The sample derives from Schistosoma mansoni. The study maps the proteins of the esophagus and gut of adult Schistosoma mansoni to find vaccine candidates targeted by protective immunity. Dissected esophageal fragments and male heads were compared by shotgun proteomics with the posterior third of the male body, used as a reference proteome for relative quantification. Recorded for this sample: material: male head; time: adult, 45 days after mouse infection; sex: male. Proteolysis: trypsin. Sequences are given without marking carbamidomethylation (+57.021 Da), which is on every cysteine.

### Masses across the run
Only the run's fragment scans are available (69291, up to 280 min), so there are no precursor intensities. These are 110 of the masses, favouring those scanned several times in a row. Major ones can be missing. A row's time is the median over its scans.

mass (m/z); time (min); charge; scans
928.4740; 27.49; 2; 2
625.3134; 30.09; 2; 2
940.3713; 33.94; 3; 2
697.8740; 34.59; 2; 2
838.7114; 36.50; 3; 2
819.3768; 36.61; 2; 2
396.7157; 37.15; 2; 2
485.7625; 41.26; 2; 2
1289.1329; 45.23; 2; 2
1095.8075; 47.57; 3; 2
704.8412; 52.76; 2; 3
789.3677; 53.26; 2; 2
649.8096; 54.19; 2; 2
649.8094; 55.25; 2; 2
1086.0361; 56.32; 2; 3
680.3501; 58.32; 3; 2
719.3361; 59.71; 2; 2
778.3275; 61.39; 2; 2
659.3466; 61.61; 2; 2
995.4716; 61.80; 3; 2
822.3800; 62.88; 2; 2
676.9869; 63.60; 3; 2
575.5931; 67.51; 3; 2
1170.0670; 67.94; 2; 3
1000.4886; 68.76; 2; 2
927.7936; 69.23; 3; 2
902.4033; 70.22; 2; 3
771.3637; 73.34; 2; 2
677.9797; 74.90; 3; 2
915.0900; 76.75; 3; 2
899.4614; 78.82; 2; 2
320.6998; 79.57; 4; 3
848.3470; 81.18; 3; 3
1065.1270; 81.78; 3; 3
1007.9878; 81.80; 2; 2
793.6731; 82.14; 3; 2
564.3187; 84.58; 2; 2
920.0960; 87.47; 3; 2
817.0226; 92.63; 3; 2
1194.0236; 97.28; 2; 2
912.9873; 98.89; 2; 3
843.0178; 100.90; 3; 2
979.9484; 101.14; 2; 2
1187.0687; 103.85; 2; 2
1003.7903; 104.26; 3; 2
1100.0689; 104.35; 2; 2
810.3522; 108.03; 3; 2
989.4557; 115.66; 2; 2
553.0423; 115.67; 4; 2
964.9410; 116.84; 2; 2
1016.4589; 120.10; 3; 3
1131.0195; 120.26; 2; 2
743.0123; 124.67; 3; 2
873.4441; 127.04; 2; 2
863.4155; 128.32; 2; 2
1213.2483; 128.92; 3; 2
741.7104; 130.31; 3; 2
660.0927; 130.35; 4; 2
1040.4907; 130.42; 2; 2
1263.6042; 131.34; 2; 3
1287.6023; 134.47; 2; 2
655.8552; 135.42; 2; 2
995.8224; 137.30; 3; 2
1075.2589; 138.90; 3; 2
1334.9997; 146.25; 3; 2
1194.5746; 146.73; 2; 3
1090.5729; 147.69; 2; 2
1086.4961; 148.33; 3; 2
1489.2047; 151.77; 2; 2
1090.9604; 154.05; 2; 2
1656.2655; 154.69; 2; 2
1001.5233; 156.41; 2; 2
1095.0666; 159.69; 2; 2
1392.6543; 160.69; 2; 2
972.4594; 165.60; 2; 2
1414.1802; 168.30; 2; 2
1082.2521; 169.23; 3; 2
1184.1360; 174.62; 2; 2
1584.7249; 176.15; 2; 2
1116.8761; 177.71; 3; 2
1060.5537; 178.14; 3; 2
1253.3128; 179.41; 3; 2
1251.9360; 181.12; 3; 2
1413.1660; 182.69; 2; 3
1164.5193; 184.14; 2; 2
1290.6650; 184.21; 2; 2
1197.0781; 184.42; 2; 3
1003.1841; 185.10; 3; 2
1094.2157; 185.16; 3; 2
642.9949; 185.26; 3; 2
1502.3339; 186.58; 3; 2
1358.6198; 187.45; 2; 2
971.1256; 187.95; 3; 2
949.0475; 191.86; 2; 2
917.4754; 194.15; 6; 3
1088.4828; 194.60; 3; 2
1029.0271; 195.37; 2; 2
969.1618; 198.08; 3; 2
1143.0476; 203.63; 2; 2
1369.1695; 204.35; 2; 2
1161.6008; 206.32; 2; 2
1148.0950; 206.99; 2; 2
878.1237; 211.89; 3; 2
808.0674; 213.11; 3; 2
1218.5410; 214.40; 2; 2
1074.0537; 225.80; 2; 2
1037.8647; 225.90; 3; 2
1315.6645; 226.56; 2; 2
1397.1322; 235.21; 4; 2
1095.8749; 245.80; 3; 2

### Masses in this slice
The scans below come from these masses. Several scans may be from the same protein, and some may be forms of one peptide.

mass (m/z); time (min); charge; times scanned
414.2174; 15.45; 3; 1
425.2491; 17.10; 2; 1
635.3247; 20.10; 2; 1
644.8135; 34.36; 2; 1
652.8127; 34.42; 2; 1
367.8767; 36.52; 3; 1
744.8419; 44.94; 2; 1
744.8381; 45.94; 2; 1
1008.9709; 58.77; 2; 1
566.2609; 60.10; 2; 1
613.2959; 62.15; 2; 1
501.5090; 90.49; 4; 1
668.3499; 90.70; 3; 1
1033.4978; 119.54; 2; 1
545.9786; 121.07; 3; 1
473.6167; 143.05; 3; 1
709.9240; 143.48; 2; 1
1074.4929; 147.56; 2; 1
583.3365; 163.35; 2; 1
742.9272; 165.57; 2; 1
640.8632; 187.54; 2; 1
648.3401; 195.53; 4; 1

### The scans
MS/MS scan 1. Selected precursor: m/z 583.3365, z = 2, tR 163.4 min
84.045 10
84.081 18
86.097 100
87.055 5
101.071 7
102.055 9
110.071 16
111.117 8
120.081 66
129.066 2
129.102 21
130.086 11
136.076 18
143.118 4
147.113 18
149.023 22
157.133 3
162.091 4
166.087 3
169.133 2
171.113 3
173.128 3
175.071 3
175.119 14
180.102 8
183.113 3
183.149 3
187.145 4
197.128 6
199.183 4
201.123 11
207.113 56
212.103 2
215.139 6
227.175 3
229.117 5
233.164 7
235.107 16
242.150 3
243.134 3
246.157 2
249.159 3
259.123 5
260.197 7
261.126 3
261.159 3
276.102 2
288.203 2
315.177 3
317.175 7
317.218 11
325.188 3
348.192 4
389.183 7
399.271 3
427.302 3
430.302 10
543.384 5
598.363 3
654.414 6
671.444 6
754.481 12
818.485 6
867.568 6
Assignment: SFLM[Oxidation]QILGLK (confidence 99%)
From: Hemoglobinase (P09841) (or a close relative)
Marked peaks: imm. L/I (86.097), imm. F (120.081), a2 (207.113), y1-H2O (129.102), y1 (147.113), imm. K-NH3 (84.081), b2 (235.107), y7-CH4SO (754.481), y3 (317.218), y1-NH3 (130.086), y4 (430.302), imm. Q-NH3 (84.045), y2 (260.197), imm. Q (101.071), int LM[Oxidation]Q (389.183), int FL-CO (233.164), y8-CH4SO (867.568), y7 (818.485), y6 (671.444), y6-NH3 (654.414), y5 (543.384), int LG-CO (143.118), b3 (348.192), int FL (261.159), int IL (227.175), int QI (242.150), int LM[Oxidation] (261.126), int LG (171.113), int M[Oxidation]Q (276.102)

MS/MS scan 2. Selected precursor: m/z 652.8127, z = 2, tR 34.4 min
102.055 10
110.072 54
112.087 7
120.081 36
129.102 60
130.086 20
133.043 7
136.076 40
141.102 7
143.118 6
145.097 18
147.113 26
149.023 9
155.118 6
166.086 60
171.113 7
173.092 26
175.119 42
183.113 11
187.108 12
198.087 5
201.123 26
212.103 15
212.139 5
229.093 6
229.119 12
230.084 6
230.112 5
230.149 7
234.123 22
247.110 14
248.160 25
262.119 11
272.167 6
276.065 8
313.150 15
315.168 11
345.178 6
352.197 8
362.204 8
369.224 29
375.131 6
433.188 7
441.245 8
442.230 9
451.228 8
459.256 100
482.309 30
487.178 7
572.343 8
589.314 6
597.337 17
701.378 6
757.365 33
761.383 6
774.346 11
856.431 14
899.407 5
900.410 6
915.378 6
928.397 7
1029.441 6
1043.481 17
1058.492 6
Assignment: VM[Oxidation]NNEEIPNTK (confidence 99%)
From: Hemoglobinase (P09841) (or a close relative)
Marked peaks: y4 (459.256), y1-H2O (129.102), y1 (147.113), y2 (248.160), y1-NH3 (130.086), int PNT (313.150), b2 (247.110), b2-CH4SO (183.113), imm. E (102.055), y4-NH3 (442.230), y5 (572.343), y3 (362.204), y4-H2O (441.245), y2-H2O (230.149), int NNEE (487.178), y3-NH3 (345.178), y9 (1058.492), y6 (701.378)

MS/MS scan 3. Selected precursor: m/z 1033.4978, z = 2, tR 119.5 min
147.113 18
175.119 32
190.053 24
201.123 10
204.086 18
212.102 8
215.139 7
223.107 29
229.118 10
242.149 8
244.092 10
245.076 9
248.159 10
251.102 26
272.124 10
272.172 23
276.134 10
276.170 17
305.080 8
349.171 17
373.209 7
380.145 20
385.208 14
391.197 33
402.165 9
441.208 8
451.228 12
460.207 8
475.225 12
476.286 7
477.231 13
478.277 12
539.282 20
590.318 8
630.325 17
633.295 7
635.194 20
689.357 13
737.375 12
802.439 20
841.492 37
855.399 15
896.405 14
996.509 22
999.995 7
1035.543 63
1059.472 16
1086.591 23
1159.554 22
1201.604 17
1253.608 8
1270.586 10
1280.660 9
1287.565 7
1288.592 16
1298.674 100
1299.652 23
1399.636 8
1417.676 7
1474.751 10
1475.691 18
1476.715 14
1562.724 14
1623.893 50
Assignment: FKDIFQEVYNQDYQTK (confidence 90%)
From: Isocitrate dehydrogenase [NADP] (A0A3Q0KRX7)
Marked peaks: b3 (391.197), y4 (539.282), y1 (147.113), b2 (276.170), y8 (1059.472), y12 (1562.724), y7 (896.405), y2 (248.159), y10 (1287.565)

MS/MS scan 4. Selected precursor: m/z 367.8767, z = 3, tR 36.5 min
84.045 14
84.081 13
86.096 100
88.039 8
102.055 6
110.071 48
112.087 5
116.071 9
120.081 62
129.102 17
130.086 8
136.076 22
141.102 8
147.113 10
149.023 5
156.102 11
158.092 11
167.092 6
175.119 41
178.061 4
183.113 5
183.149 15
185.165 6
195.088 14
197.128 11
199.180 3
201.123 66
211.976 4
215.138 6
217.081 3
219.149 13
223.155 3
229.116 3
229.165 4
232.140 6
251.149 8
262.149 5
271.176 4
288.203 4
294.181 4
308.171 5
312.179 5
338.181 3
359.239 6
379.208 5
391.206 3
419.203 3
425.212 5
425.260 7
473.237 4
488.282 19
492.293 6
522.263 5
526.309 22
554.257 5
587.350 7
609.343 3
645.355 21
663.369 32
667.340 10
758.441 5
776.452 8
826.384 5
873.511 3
Assignment: DIPLHTLHR (confidence 99%)
From: Hemoglobinase (P09841) (or a close relative)
Marked peaks: imm. L/I (86.096), a2 (201.123), imm. H (110.071), y1 (175.119), y5 (663.369), y4 (526.309), y5-H2O (645.355), int TL-H2O (197.128), y1-NH3 (158.092), y6 (776.452), int LH (251.149), a1 (88.039), y3 (425.260), int TL (215.138), y6-H2O (758.441), imm. R-NH3 (112.087), y2 (312.179), b2 (229.116), int LH-CO (223.155), y7 (873.511)

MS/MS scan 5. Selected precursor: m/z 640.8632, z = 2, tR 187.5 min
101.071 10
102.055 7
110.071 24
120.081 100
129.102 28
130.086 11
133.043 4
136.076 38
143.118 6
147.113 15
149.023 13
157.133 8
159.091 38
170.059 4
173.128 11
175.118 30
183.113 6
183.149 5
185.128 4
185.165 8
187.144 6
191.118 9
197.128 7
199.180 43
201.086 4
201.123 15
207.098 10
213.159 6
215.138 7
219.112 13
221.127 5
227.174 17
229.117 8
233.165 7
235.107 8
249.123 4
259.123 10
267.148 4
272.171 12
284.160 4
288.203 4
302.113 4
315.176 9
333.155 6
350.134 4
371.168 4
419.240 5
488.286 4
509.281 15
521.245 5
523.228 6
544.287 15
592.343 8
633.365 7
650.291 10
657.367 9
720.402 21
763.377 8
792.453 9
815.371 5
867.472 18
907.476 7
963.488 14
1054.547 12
Assignment: LLFDSIFNAIK (confidence 99%)
From: Exocyst complex component sec6, 3 (A0A5K4FD83)
Marked peaks: imm. F (120.081), a2 (199.180), y1-H2O (129.102), b2 (227.174), y1 (147.113), y9 (1054.547), y1-NH3 (130.086), y7 (792.453), y5 (592.343), y8 (907.476), int FNA (333.155), int FDS (350.134)

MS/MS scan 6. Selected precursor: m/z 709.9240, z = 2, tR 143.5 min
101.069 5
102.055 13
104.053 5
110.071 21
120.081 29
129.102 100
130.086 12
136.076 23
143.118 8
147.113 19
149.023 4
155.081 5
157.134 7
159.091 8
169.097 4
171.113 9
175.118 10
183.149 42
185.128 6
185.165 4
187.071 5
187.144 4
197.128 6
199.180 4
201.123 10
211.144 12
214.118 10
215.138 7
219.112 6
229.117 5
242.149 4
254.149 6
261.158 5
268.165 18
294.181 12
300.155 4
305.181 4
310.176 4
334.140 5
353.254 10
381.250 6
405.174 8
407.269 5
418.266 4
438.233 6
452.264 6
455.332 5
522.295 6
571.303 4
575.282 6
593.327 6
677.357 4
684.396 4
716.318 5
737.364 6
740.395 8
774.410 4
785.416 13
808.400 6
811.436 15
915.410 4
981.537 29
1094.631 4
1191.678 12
Assignment: VKPIGIAFADIFK (confidence 99%)
From: Fatty acid desaturase, putative (A0A3Q0KLZ3)
Marked peaks: y1-H2O (129.102), y9 (981.537), imm. F (120.081), y1 (147.113), int PIG (268.165), y7 (811.436), y1-NH3 (130.086), b2-NH3 (211.144), y11 (1191.678), y2 (294.181), y6 (740.395), int AFAD (405.174), y4 (522.295), y5 (593.327), int PIGI (381.250), y3 (407.269), int FAD (334.140), int ADI (300.155), int GIA (242.149), y10 (1094.631)

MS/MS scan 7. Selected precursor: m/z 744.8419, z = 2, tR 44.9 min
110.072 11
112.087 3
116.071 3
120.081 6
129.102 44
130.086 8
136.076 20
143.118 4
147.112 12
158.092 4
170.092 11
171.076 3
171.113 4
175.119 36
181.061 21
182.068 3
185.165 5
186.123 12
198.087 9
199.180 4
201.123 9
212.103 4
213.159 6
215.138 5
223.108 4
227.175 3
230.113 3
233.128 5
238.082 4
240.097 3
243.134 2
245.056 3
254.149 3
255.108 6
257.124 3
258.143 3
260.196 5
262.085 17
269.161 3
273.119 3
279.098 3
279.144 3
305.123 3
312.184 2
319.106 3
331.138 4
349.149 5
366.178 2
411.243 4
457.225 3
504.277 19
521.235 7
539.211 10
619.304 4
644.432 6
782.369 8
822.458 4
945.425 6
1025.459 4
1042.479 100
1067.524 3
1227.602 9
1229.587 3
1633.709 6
Assignment: NM[Oxidation]GKPYYDITDR (confidence 75%)
Marked peaks: y8 (1042.479), y1 (175.119), imm. Y (136.076), y4 (504.277), b2 (262.085), int GK (186.123), int PYYD (539.211), y10 (1227.602), b2-CH4SO (198.087), y6 (782.369), y7 (945.425), b3-CH4SO (255.108), int IT (215.138), y1-NH3 (158.092), y5 (619.304), y8-NH3 (1025.459), b2-NH3 (245.056), imm. R-NH3 (112.087), int YD (279.098), b3 (319.106), y2-NH3 (273.119)

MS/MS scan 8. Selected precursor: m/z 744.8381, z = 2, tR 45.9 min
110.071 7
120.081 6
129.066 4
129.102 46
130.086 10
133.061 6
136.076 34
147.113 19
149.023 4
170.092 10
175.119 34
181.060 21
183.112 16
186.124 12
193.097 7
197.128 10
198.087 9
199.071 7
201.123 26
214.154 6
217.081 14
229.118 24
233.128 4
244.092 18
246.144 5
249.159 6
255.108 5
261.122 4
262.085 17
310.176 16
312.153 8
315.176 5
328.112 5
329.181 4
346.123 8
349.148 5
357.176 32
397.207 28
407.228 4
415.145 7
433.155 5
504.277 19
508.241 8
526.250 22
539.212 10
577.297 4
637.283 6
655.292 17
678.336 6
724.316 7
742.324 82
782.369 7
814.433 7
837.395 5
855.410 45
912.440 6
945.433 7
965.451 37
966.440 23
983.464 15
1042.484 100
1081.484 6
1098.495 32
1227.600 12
Assignment: NM[Oxidation]GKPYYDITDR (confidence 75%)
Marked peaks: y8 (1042.484), y1 (175.119), imm. Y (136.076), b9 (1098.495), b5-H2O (526.250), y4 (504.277), b2 (262.085), y10 (1227.600), int PYYD (539.212), b2-CH4SO (198.087), y7 (945.433), y6 (782.369), b3-CH4SO (255.108)

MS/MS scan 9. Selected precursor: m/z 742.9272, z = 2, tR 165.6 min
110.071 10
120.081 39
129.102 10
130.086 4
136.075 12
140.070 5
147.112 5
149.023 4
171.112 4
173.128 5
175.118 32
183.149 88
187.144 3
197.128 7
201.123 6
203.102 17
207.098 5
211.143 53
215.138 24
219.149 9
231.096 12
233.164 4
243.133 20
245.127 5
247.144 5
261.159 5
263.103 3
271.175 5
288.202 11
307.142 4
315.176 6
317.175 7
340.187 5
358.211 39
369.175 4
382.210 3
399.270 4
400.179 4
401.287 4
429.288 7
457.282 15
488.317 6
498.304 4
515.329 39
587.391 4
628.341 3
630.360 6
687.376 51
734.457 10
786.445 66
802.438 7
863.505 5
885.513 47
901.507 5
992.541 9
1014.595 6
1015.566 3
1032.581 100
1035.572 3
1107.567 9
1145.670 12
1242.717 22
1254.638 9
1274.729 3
Assignment: LEPIFVVGDNLLR (confidence 99%)
From: Fatty acid desaturase, putative (A0A3Q0KLZ3)
Marked peaks: y9 (1032.581), int PI-CO (183.149), y7 (786.445), int PI (211.143), y6 (687.376), y8 (885.513), y4 (515.329), imm. F (120.081), int PIF (358.211), y1 (175.118), a2 (215.138), y11 (1242.717), b2 (243.133), int PIFV (457.282), y10 (1145.670), y2 (288.202), int FV-CO (219.149), y5 (630.360), int FV (247.144), y2-NH3 (271.175), b3 (340.187), int IF (261.159), y4-NH3 (498.304), int IF-CO (233.164), y3 (401.287), int GDNL (400.179)

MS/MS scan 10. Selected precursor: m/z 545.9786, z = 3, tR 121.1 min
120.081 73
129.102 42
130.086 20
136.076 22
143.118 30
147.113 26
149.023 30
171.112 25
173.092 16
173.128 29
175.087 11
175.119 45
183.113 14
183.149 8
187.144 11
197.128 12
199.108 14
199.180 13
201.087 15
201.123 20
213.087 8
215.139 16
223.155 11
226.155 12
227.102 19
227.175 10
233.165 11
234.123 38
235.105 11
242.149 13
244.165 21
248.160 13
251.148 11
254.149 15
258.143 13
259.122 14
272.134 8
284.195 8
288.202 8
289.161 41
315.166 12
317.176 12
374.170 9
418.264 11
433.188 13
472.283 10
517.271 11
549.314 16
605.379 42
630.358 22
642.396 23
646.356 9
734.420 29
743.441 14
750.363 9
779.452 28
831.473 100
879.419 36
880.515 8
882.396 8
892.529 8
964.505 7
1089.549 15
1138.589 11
Assignment: LGTLLEEHLILDNR (confidence 90%)
From: Spectrin alpha chain (A0A5K4F8H0)
Marked peaks: y1 (175.119), y2 (289.161), a2 (143.118), b2 (171.112), y5 (630.358), a3 (244.165), b3-H2O (254.149), y6 (743.441), y4 (517.271), y9 (1138.589), y2-NH3 (272.134)

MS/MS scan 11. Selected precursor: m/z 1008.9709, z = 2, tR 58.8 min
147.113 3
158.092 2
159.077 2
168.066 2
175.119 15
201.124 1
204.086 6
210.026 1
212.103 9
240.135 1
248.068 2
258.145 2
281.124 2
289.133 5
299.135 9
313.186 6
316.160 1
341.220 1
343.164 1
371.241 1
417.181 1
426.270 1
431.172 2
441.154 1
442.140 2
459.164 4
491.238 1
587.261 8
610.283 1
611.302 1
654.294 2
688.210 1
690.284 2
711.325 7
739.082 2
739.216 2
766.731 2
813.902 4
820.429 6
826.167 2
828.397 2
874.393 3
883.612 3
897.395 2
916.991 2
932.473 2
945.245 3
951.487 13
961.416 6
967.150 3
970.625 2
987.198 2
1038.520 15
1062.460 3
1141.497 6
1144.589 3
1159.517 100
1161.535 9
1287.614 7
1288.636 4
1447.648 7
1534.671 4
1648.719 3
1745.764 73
Assignment: SAIPNSCKPTSYGYGCVR (confidence 99%)
From: Tetraspanin (A0A3Q0KUF7)
Marked peaks: y10 (1159.517), y15 (1745.764), y1 (175.119), int PNS (299.135), int PN (212.103), int PNSCK (587.261), y6 (711.325), y12 (1447.648), y11 (1287.614), y8 (961.416), y10-H2O (1141.497), int CK (289.133), y13 (1534.671), int PNSC (459.164), y14 (1648.719), y7 (874.393), y9 (1062.460), b2 (159.077), y1-NH3 (158.092), y5 (654.294), int SC (248.068), int PNS-H2O (281.124), y4 (491.238)

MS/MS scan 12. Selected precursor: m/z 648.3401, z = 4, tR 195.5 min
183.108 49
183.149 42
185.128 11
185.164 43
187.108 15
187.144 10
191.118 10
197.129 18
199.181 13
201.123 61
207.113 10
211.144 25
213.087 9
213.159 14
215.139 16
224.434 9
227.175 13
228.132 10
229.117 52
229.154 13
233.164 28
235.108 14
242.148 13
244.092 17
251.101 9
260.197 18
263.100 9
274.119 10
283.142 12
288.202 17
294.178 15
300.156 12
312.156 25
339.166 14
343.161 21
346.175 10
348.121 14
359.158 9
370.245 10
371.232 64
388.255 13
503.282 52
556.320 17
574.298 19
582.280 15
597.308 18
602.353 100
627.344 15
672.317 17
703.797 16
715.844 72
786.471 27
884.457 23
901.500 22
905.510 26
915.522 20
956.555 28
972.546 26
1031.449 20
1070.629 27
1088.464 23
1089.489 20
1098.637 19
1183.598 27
Assignment: NVKPEHYLTTMDFLDAIVDQLK (confidence 90%)
From: Isocitrate dehydrogenase [NADP] (A0A3Q0KRX7)
Marked peaks: y5 (602.353), y3-NH3 (371.232), y4 (503.282), y7 (786.471), y8 (901.500), int VDQ (343.161), y2 (260.197), int TMD (348.121), y3 (388.255), int LDA (300.156), y3-H2O (370.245)

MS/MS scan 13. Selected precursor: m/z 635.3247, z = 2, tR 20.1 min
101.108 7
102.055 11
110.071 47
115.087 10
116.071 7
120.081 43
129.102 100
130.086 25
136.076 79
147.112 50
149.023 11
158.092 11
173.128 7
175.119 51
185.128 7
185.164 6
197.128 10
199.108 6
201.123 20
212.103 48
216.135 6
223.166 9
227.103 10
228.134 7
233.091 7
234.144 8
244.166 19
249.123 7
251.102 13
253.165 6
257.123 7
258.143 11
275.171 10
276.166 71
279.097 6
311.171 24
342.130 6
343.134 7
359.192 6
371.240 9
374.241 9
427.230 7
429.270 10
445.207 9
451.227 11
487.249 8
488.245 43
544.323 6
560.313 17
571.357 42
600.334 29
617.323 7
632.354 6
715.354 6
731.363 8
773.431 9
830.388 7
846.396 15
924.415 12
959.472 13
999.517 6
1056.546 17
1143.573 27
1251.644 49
Assignment: PNVIDKDPDTR (confidence 99%)
From: Fatty acid desaturase, putative (A0A3Q0KLZ3)
Marked peaks: y2 (276.166), y1 (175.119), b2 (212.103), y4 (488.245), b3 (311.171), y7 (846.396), y8 (959.472), y1-NH3 (158.092), y6 (731.363), imm. K (101.108)

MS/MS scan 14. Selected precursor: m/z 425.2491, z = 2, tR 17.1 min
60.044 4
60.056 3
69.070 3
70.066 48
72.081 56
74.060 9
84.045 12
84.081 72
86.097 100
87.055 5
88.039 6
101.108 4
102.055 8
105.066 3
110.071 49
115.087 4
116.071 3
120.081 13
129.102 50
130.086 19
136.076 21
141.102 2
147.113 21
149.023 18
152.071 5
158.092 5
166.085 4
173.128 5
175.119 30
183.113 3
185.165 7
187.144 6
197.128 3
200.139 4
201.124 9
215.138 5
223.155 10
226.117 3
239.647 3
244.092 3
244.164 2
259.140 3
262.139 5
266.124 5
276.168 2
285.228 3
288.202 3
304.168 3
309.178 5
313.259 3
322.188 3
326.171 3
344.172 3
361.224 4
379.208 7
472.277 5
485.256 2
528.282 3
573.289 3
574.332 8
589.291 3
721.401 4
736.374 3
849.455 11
Assignment: KFNAITR (confidence 98%)
From: Defective in cullin neddylation protein (G4V5D9)
Marked peaks: imm. L/I (86.097), imm. K-NH3 (84.081), y1 (175.119), imm. F (120.081), imm. T (74.060), b5 (574.332), imm. N (87.055), y1-NH3 (158.092), a1 (101.108), y6 (721.401), b2-NH3 (259.140), b2 (276.168)

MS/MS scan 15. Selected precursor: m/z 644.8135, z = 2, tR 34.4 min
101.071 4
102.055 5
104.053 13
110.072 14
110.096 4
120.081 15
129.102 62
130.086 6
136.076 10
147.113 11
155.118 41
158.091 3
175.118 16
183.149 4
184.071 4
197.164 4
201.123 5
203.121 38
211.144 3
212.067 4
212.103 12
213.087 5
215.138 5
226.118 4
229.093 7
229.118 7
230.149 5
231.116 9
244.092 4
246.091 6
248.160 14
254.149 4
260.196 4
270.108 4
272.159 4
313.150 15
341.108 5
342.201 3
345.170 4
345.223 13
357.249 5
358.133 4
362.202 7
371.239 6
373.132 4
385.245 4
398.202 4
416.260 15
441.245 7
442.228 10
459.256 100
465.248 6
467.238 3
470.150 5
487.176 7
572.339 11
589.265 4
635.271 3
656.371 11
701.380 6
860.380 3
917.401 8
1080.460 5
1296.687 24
Relative to scan 2, this peptide measures about 16.00 Da lighter. Shared peaks include that scan's y1, y2, y3, y4, y5 and y6. Shifted by that mass: scan 2's b2 to 231.116.
Assignment: VMNNEEIPNTK (confidence 99%)
From: Hemoglobinase (P09841) (or a close relative)
Marked peaks: y4 (459.256), y1-H2O (129.102), a2 (203.121), int PNT (313.150), y2 (248.160), imm. M (104.053), y1 (147.113), y5 (572.339), y4-NH3 (442.228), b2 (231.116), y4-H2O (441.245), y3 (362.202), int NNEE (487.176), y6 (701.380), y1-NH3 (130.086), y2-H2O (230.149), imm. E (102.055), int NNE (358.133)

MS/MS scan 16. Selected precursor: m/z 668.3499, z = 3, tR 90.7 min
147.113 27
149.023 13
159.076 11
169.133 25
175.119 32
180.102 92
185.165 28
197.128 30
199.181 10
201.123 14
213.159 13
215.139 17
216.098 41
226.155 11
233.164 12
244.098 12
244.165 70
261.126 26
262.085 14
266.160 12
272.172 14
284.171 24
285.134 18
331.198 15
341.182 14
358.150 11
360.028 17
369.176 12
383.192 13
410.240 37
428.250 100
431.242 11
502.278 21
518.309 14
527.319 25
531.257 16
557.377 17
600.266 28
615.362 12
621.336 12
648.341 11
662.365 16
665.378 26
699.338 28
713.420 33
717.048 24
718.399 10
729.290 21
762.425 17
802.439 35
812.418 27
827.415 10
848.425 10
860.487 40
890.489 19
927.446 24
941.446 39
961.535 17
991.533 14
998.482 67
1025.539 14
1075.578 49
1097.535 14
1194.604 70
Assignment: VIGHYAGQDATGAFIAFHK (confidence 90%)
From: Fatty acid desaturase, putative (A0A3Q0KLZ3)
Marked peaks: b9 (941.446), a2 (185.165), y1 (147.113), y2 (284.171), y4 (502.278), y8 (890.489), y6 (762.425), y9 (991.533), b2 (213.159), y5 (615.362), y2-H2O (266.160), y3 (431.242)

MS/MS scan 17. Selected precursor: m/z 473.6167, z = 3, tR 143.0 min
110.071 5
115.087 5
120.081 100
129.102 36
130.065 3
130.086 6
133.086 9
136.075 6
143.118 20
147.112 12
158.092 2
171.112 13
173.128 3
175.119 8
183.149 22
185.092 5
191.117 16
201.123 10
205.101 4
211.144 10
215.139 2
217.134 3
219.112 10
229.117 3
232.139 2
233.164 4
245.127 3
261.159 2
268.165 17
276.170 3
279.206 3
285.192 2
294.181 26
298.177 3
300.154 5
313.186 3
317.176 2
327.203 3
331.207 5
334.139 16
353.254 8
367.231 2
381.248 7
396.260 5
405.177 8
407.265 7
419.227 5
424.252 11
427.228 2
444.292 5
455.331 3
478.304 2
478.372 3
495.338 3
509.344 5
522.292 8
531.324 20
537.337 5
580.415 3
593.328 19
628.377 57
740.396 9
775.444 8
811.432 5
Same neutral mass as scan 6, in a different charge state and at about the same time. Recurring here: that scan's y1, y2, y3, y4, y5, y6 and y7.
Assignment: VKPIGIAFADIFK (confidence 99%)
From: Fatty acid desaturase, putative (A0A3Q0KLZ3)
Marked peaks: imm. F (120.081), y1-H2O (129.102), y2 (294.181), y5 (593.328), int PIG (268.165), int FAD (334.139), y1 (147.112), b2-NH3 (211.144), y6 (740.396), int AFAD (405.177), y4 (522.292), y3 (407.265), int PIGI (381.248), y1-NH3 (130.086), int ADI (300.154), y7 (811.432), int KPIG (396.260), y2-H2O (276.170), b5-NH3 (478.304)

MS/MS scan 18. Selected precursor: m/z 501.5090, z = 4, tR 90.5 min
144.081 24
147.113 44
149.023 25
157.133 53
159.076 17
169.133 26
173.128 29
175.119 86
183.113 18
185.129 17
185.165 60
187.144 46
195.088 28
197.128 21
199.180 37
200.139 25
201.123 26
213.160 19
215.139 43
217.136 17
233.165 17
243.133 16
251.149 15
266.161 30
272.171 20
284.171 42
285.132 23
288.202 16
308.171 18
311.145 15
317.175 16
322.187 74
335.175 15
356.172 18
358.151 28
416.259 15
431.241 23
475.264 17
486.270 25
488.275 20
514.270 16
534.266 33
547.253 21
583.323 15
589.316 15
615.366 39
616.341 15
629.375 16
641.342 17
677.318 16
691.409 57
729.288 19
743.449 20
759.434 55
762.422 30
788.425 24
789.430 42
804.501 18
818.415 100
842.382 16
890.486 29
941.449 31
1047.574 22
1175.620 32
The same neutral mass as scan 16, at another charge and at about the same time. Recurring here: scan 16's b2, b9, y1, y2, y3, y5, y6 and y8.
Assignment: VIGHYAGQDATGAFIAFHK (confidence 99%)
From: Fatty acid desaturase, putative (A0A3Q0KLZ3)
Marked peaks: a2 (185.165), y1 (147.113), y2 (284.171), y5 (615.366), b9 (941.449), y2-H2O (266.161), y6 (762.422), y8 (890.486), y3 (431.241), b2 (213.160), b6 (641.342), y4-NH3++ (243.133)

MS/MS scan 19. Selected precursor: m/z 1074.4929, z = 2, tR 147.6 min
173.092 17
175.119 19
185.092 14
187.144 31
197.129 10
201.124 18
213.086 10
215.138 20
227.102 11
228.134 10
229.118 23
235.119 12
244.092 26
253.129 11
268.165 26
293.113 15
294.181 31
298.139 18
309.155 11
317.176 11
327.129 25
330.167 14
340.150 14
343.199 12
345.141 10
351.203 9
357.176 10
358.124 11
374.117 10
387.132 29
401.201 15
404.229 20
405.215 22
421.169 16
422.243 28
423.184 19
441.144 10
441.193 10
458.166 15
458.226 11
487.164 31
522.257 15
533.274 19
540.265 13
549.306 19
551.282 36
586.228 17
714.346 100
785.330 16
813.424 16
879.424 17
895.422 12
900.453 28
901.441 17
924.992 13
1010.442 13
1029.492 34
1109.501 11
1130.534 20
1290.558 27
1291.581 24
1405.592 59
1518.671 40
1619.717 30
Assignment: ATIDQTLDCTESVYEQFK (confidence 99%)
From: Hemoglobinase (P09841) (or a close relative)
Marked peaks: y5 (714.346), y11 (1405.592), y12 (1518.671), y4 (551.282), y8 (1029.492), int TI-CO (187.144), y2 (294.181), y13 (1619.717), y3 (422.243), y7 (900.453), y10 (1290.558), int DQ (244.092), b3-H2O (268.165), int DQT-H2O (327.129), int ID (229.118), y3-NH3 (405.215), y9 (1130.534), y3-H2O (404.229), int TI (215.138), y4-H2O (533.274), int ID-CO (201.124), b2 (173.092), int YEQ (421.169), y6 (813.424), b4 (401.201), int YE (293.113), int TID (330.167), int QTL (343.199), int TIDQ (458.226), int TI-H2O (197.129), int IDQ (357.176), int DQT (345.141)

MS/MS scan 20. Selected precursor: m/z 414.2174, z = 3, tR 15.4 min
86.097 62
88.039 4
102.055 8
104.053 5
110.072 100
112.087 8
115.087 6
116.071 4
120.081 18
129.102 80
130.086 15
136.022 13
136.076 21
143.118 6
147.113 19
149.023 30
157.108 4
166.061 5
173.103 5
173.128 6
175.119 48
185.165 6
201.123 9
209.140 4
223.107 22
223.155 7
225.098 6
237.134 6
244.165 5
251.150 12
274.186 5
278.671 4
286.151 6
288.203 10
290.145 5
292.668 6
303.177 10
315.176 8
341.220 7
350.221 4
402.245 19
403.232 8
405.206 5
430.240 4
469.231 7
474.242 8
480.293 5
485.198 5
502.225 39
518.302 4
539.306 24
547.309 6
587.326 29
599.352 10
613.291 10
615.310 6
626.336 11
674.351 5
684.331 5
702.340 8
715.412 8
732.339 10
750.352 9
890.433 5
Assignment: RETDLSHVQR (confidence 99%)
From: Hemoglobinase (P09841) (or a close relative)
Marked peaks: imm. H (110.072), imm. L/I (86.097), y1 (175.119), b4 (502.225), y4 (539.306), y3 (402.245), y5 (626.336), y2 (303.177), imm. E (102.055), imm. R-NH3 (112.087), b6 (702.340), b5 (615.310), b2 (286.151), b6-H2O (684.331), b4-NH3 (485.198), a6 (674.351), imm. D (88.039), y1-H2O (157.108)

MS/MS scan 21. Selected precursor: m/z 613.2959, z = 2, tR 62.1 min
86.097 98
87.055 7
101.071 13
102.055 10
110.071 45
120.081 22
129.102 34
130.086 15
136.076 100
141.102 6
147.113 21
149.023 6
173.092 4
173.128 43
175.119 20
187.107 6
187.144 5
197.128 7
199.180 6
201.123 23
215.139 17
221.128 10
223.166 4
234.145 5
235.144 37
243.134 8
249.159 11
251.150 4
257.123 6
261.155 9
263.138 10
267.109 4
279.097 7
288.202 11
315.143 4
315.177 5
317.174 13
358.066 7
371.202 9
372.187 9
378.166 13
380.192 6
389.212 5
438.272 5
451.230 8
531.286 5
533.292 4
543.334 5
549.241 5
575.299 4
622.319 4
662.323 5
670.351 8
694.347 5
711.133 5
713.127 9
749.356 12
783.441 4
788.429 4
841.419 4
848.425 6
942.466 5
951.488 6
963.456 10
Assignment: VYDVSSWQNK (confidence 99%)
From: Fatty acid desaturase, putative (A0A3Q0KLZ3)
Marked peaks: imm. Y (136.076), a2 (235.144), y1-H2O (129.102), y1 (147.113), y1-NH3 (130.086), b3 (378.166), imm. Q (101.071), y6 (749.356), b2 (263.138), y8 (963.456), y2 (261.155), y3-NH3 (372.187), y3-H2O (371.202), imm. N (87.055), y7 (848.425), y5 (662.323), y3 (389.212), y4 (575.299)

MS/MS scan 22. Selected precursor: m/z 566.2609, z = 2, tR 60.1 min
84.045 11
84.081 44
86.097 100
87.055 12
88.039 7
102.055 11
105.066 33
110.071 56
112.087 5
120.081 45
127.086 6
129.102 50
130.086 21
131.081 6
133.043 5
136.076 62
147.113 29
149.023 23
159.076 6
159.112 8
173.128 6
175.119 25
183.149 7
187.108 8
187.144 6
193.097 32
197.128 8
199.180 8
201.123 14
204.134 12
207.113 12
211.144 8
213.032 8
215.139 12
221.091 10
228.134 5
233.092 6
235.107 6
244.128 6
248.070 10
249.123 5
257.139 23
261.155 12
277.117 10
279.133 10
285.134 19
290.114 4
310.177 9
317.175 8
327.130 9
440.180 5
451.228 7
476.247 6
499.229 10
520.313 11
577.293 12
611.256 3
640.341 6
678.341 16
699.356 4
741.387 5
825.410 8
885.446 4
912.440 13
Assignment: SCFEYALNK (confidence 90%)
From: Isocitrate dehydrogenase [NADP] (A0A3Q0KRX7)
Marked peaks: imm. L/I (86.097), imm. Y (136.076), y1-H2O (129.102), imm. F (120.081), imm. K-NH3 (84.081), y1 (147.113), y1-NH3 (130.086), imm. N (87.055), y2 (261.155), imm. E-H2O (84.045), imm. E (102.055), b2 (248.070), y2-NH3 (244.128), imm. C(cam) (133.043), int FEY (440.180)
Probably co-isolated: GYSFTTTAER, charge 2, m/z 566.77; its peaks: y1 (175.119), b2 (221.091), y4 (476.247), y5 (577.293), y6 (678.341), y7 (825.410), y8 (912.440)

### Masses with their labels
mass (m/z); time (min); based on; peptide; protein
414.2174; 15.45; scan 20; RETDLSHVQR; Hemoglobinase (P09841) (or a close relative)
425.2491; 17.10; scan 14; KFNAITR; Defective in cullin neddylation protein (G4V5D9)
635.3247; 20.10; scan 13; PNVIDKDPDTR; Fatty acid desaturase, putative (A0A3Q0KLZ3)
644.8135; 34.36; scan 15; VMNNEEIPNTK; Hemoglobinase (P09841) (or a close relative)
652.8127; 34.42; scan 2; VM[Oxidation]NNEEIPNTK; Hemoglobinase (P09841) (or a close relative)
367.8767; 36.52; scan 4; DIPLHTLHR; Hemoglobinase (P09841) (or a close relative)
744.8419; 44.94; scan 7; NM[Oxidation]GKPYYDITDR (uncertain); -
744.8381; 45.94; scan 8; NM[Oxidation]GKPYYDITDR (uncertain); -
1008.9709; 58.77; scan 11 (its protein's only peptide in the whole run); SAIPNSCKPTSYGYGCVR; Tetraspanin (A0A3Q0KUF7) (rests on one peptide)
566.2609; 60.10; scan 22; SCFEYALNK; Isocitrate dehydrogenase [NADP] (A0A3Q0KRX7)
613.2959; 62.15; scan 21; VYDVSSWQNK; Fatty acid desaturase, putative (A0A3Q0KLZ3)
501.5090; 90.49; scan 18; VIGHYAGQDATGAFIAFHK; Fatty acid desaturase, putative (A0A3Q0KLZ3)
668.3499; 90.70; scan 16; VIGHYAGQDATGAFIAFHK; Fatty acid desaturase, putative (A0A3Q0KLZ3)
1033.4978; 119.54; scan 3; FKDIFQEVYNQDYQTK; Isocitrate dehydrogenase [NADP] (A0A3Q0KRX7)
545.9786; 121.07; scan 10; LGTLLEEHLILDNR; Spectrin alpha chain (A0A5K4F8H0)
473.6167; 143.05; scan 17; VKPIGIAFADIFK; Fatty acid desaturase, putative (A0A3Q0KLZ3)
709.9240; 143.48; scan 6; VKPIGIAFADIFK; Fatty acid desaturase, putative (A0A3Q0KLZ3)
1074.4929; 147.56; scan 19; ATIDQTLDCTESVYEQFK; Hemoglobinase (P09841) (or a close relative)
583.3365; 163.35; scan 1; SFLM[Oxidation]QILGLK; Hemoglobinase (P09841) (or a close relative)
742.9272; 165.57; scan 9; LEPIFVVGDNLLR; Fatty acid desaturase, putative (A0A3Q0KLZ3)
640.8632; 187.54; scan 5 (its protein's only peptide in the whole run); LLFDSIFNAIK; Exocyst complex component sec6, 3 (A0A5K4FD83) (rests on one peptide)
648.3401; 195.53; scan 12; NVKPEHYLTTMDFLDAIVDQLK; Isocitrate dehydrogenase [NADP] (A0A3Q0KRX7)

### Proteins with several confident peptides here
- Scans 1, 2, 4, 15, 19 and 20: 5 peptides of Hemoglobinase (P09841). These scans cover residues 265-274, 314-322, 334-343 and 360-388 of its 429 residues.
- Scans 3, 12 and 22: 3 peptides of Isocitrate dehydrogenase [NADP] (A0A3Q0KRX7). These scans cover residues 218-226, 246-261 and 408-429 of its 434 residues.
- Scans 6, 9, 13, 16, 17, 18 and 21: 5 peptides of Fatty acid desaturase, putative (A0A3Q0KLZ3). These scans cover residues 28-37, 44-62, 211-234 and 406-418 of its 444 residues.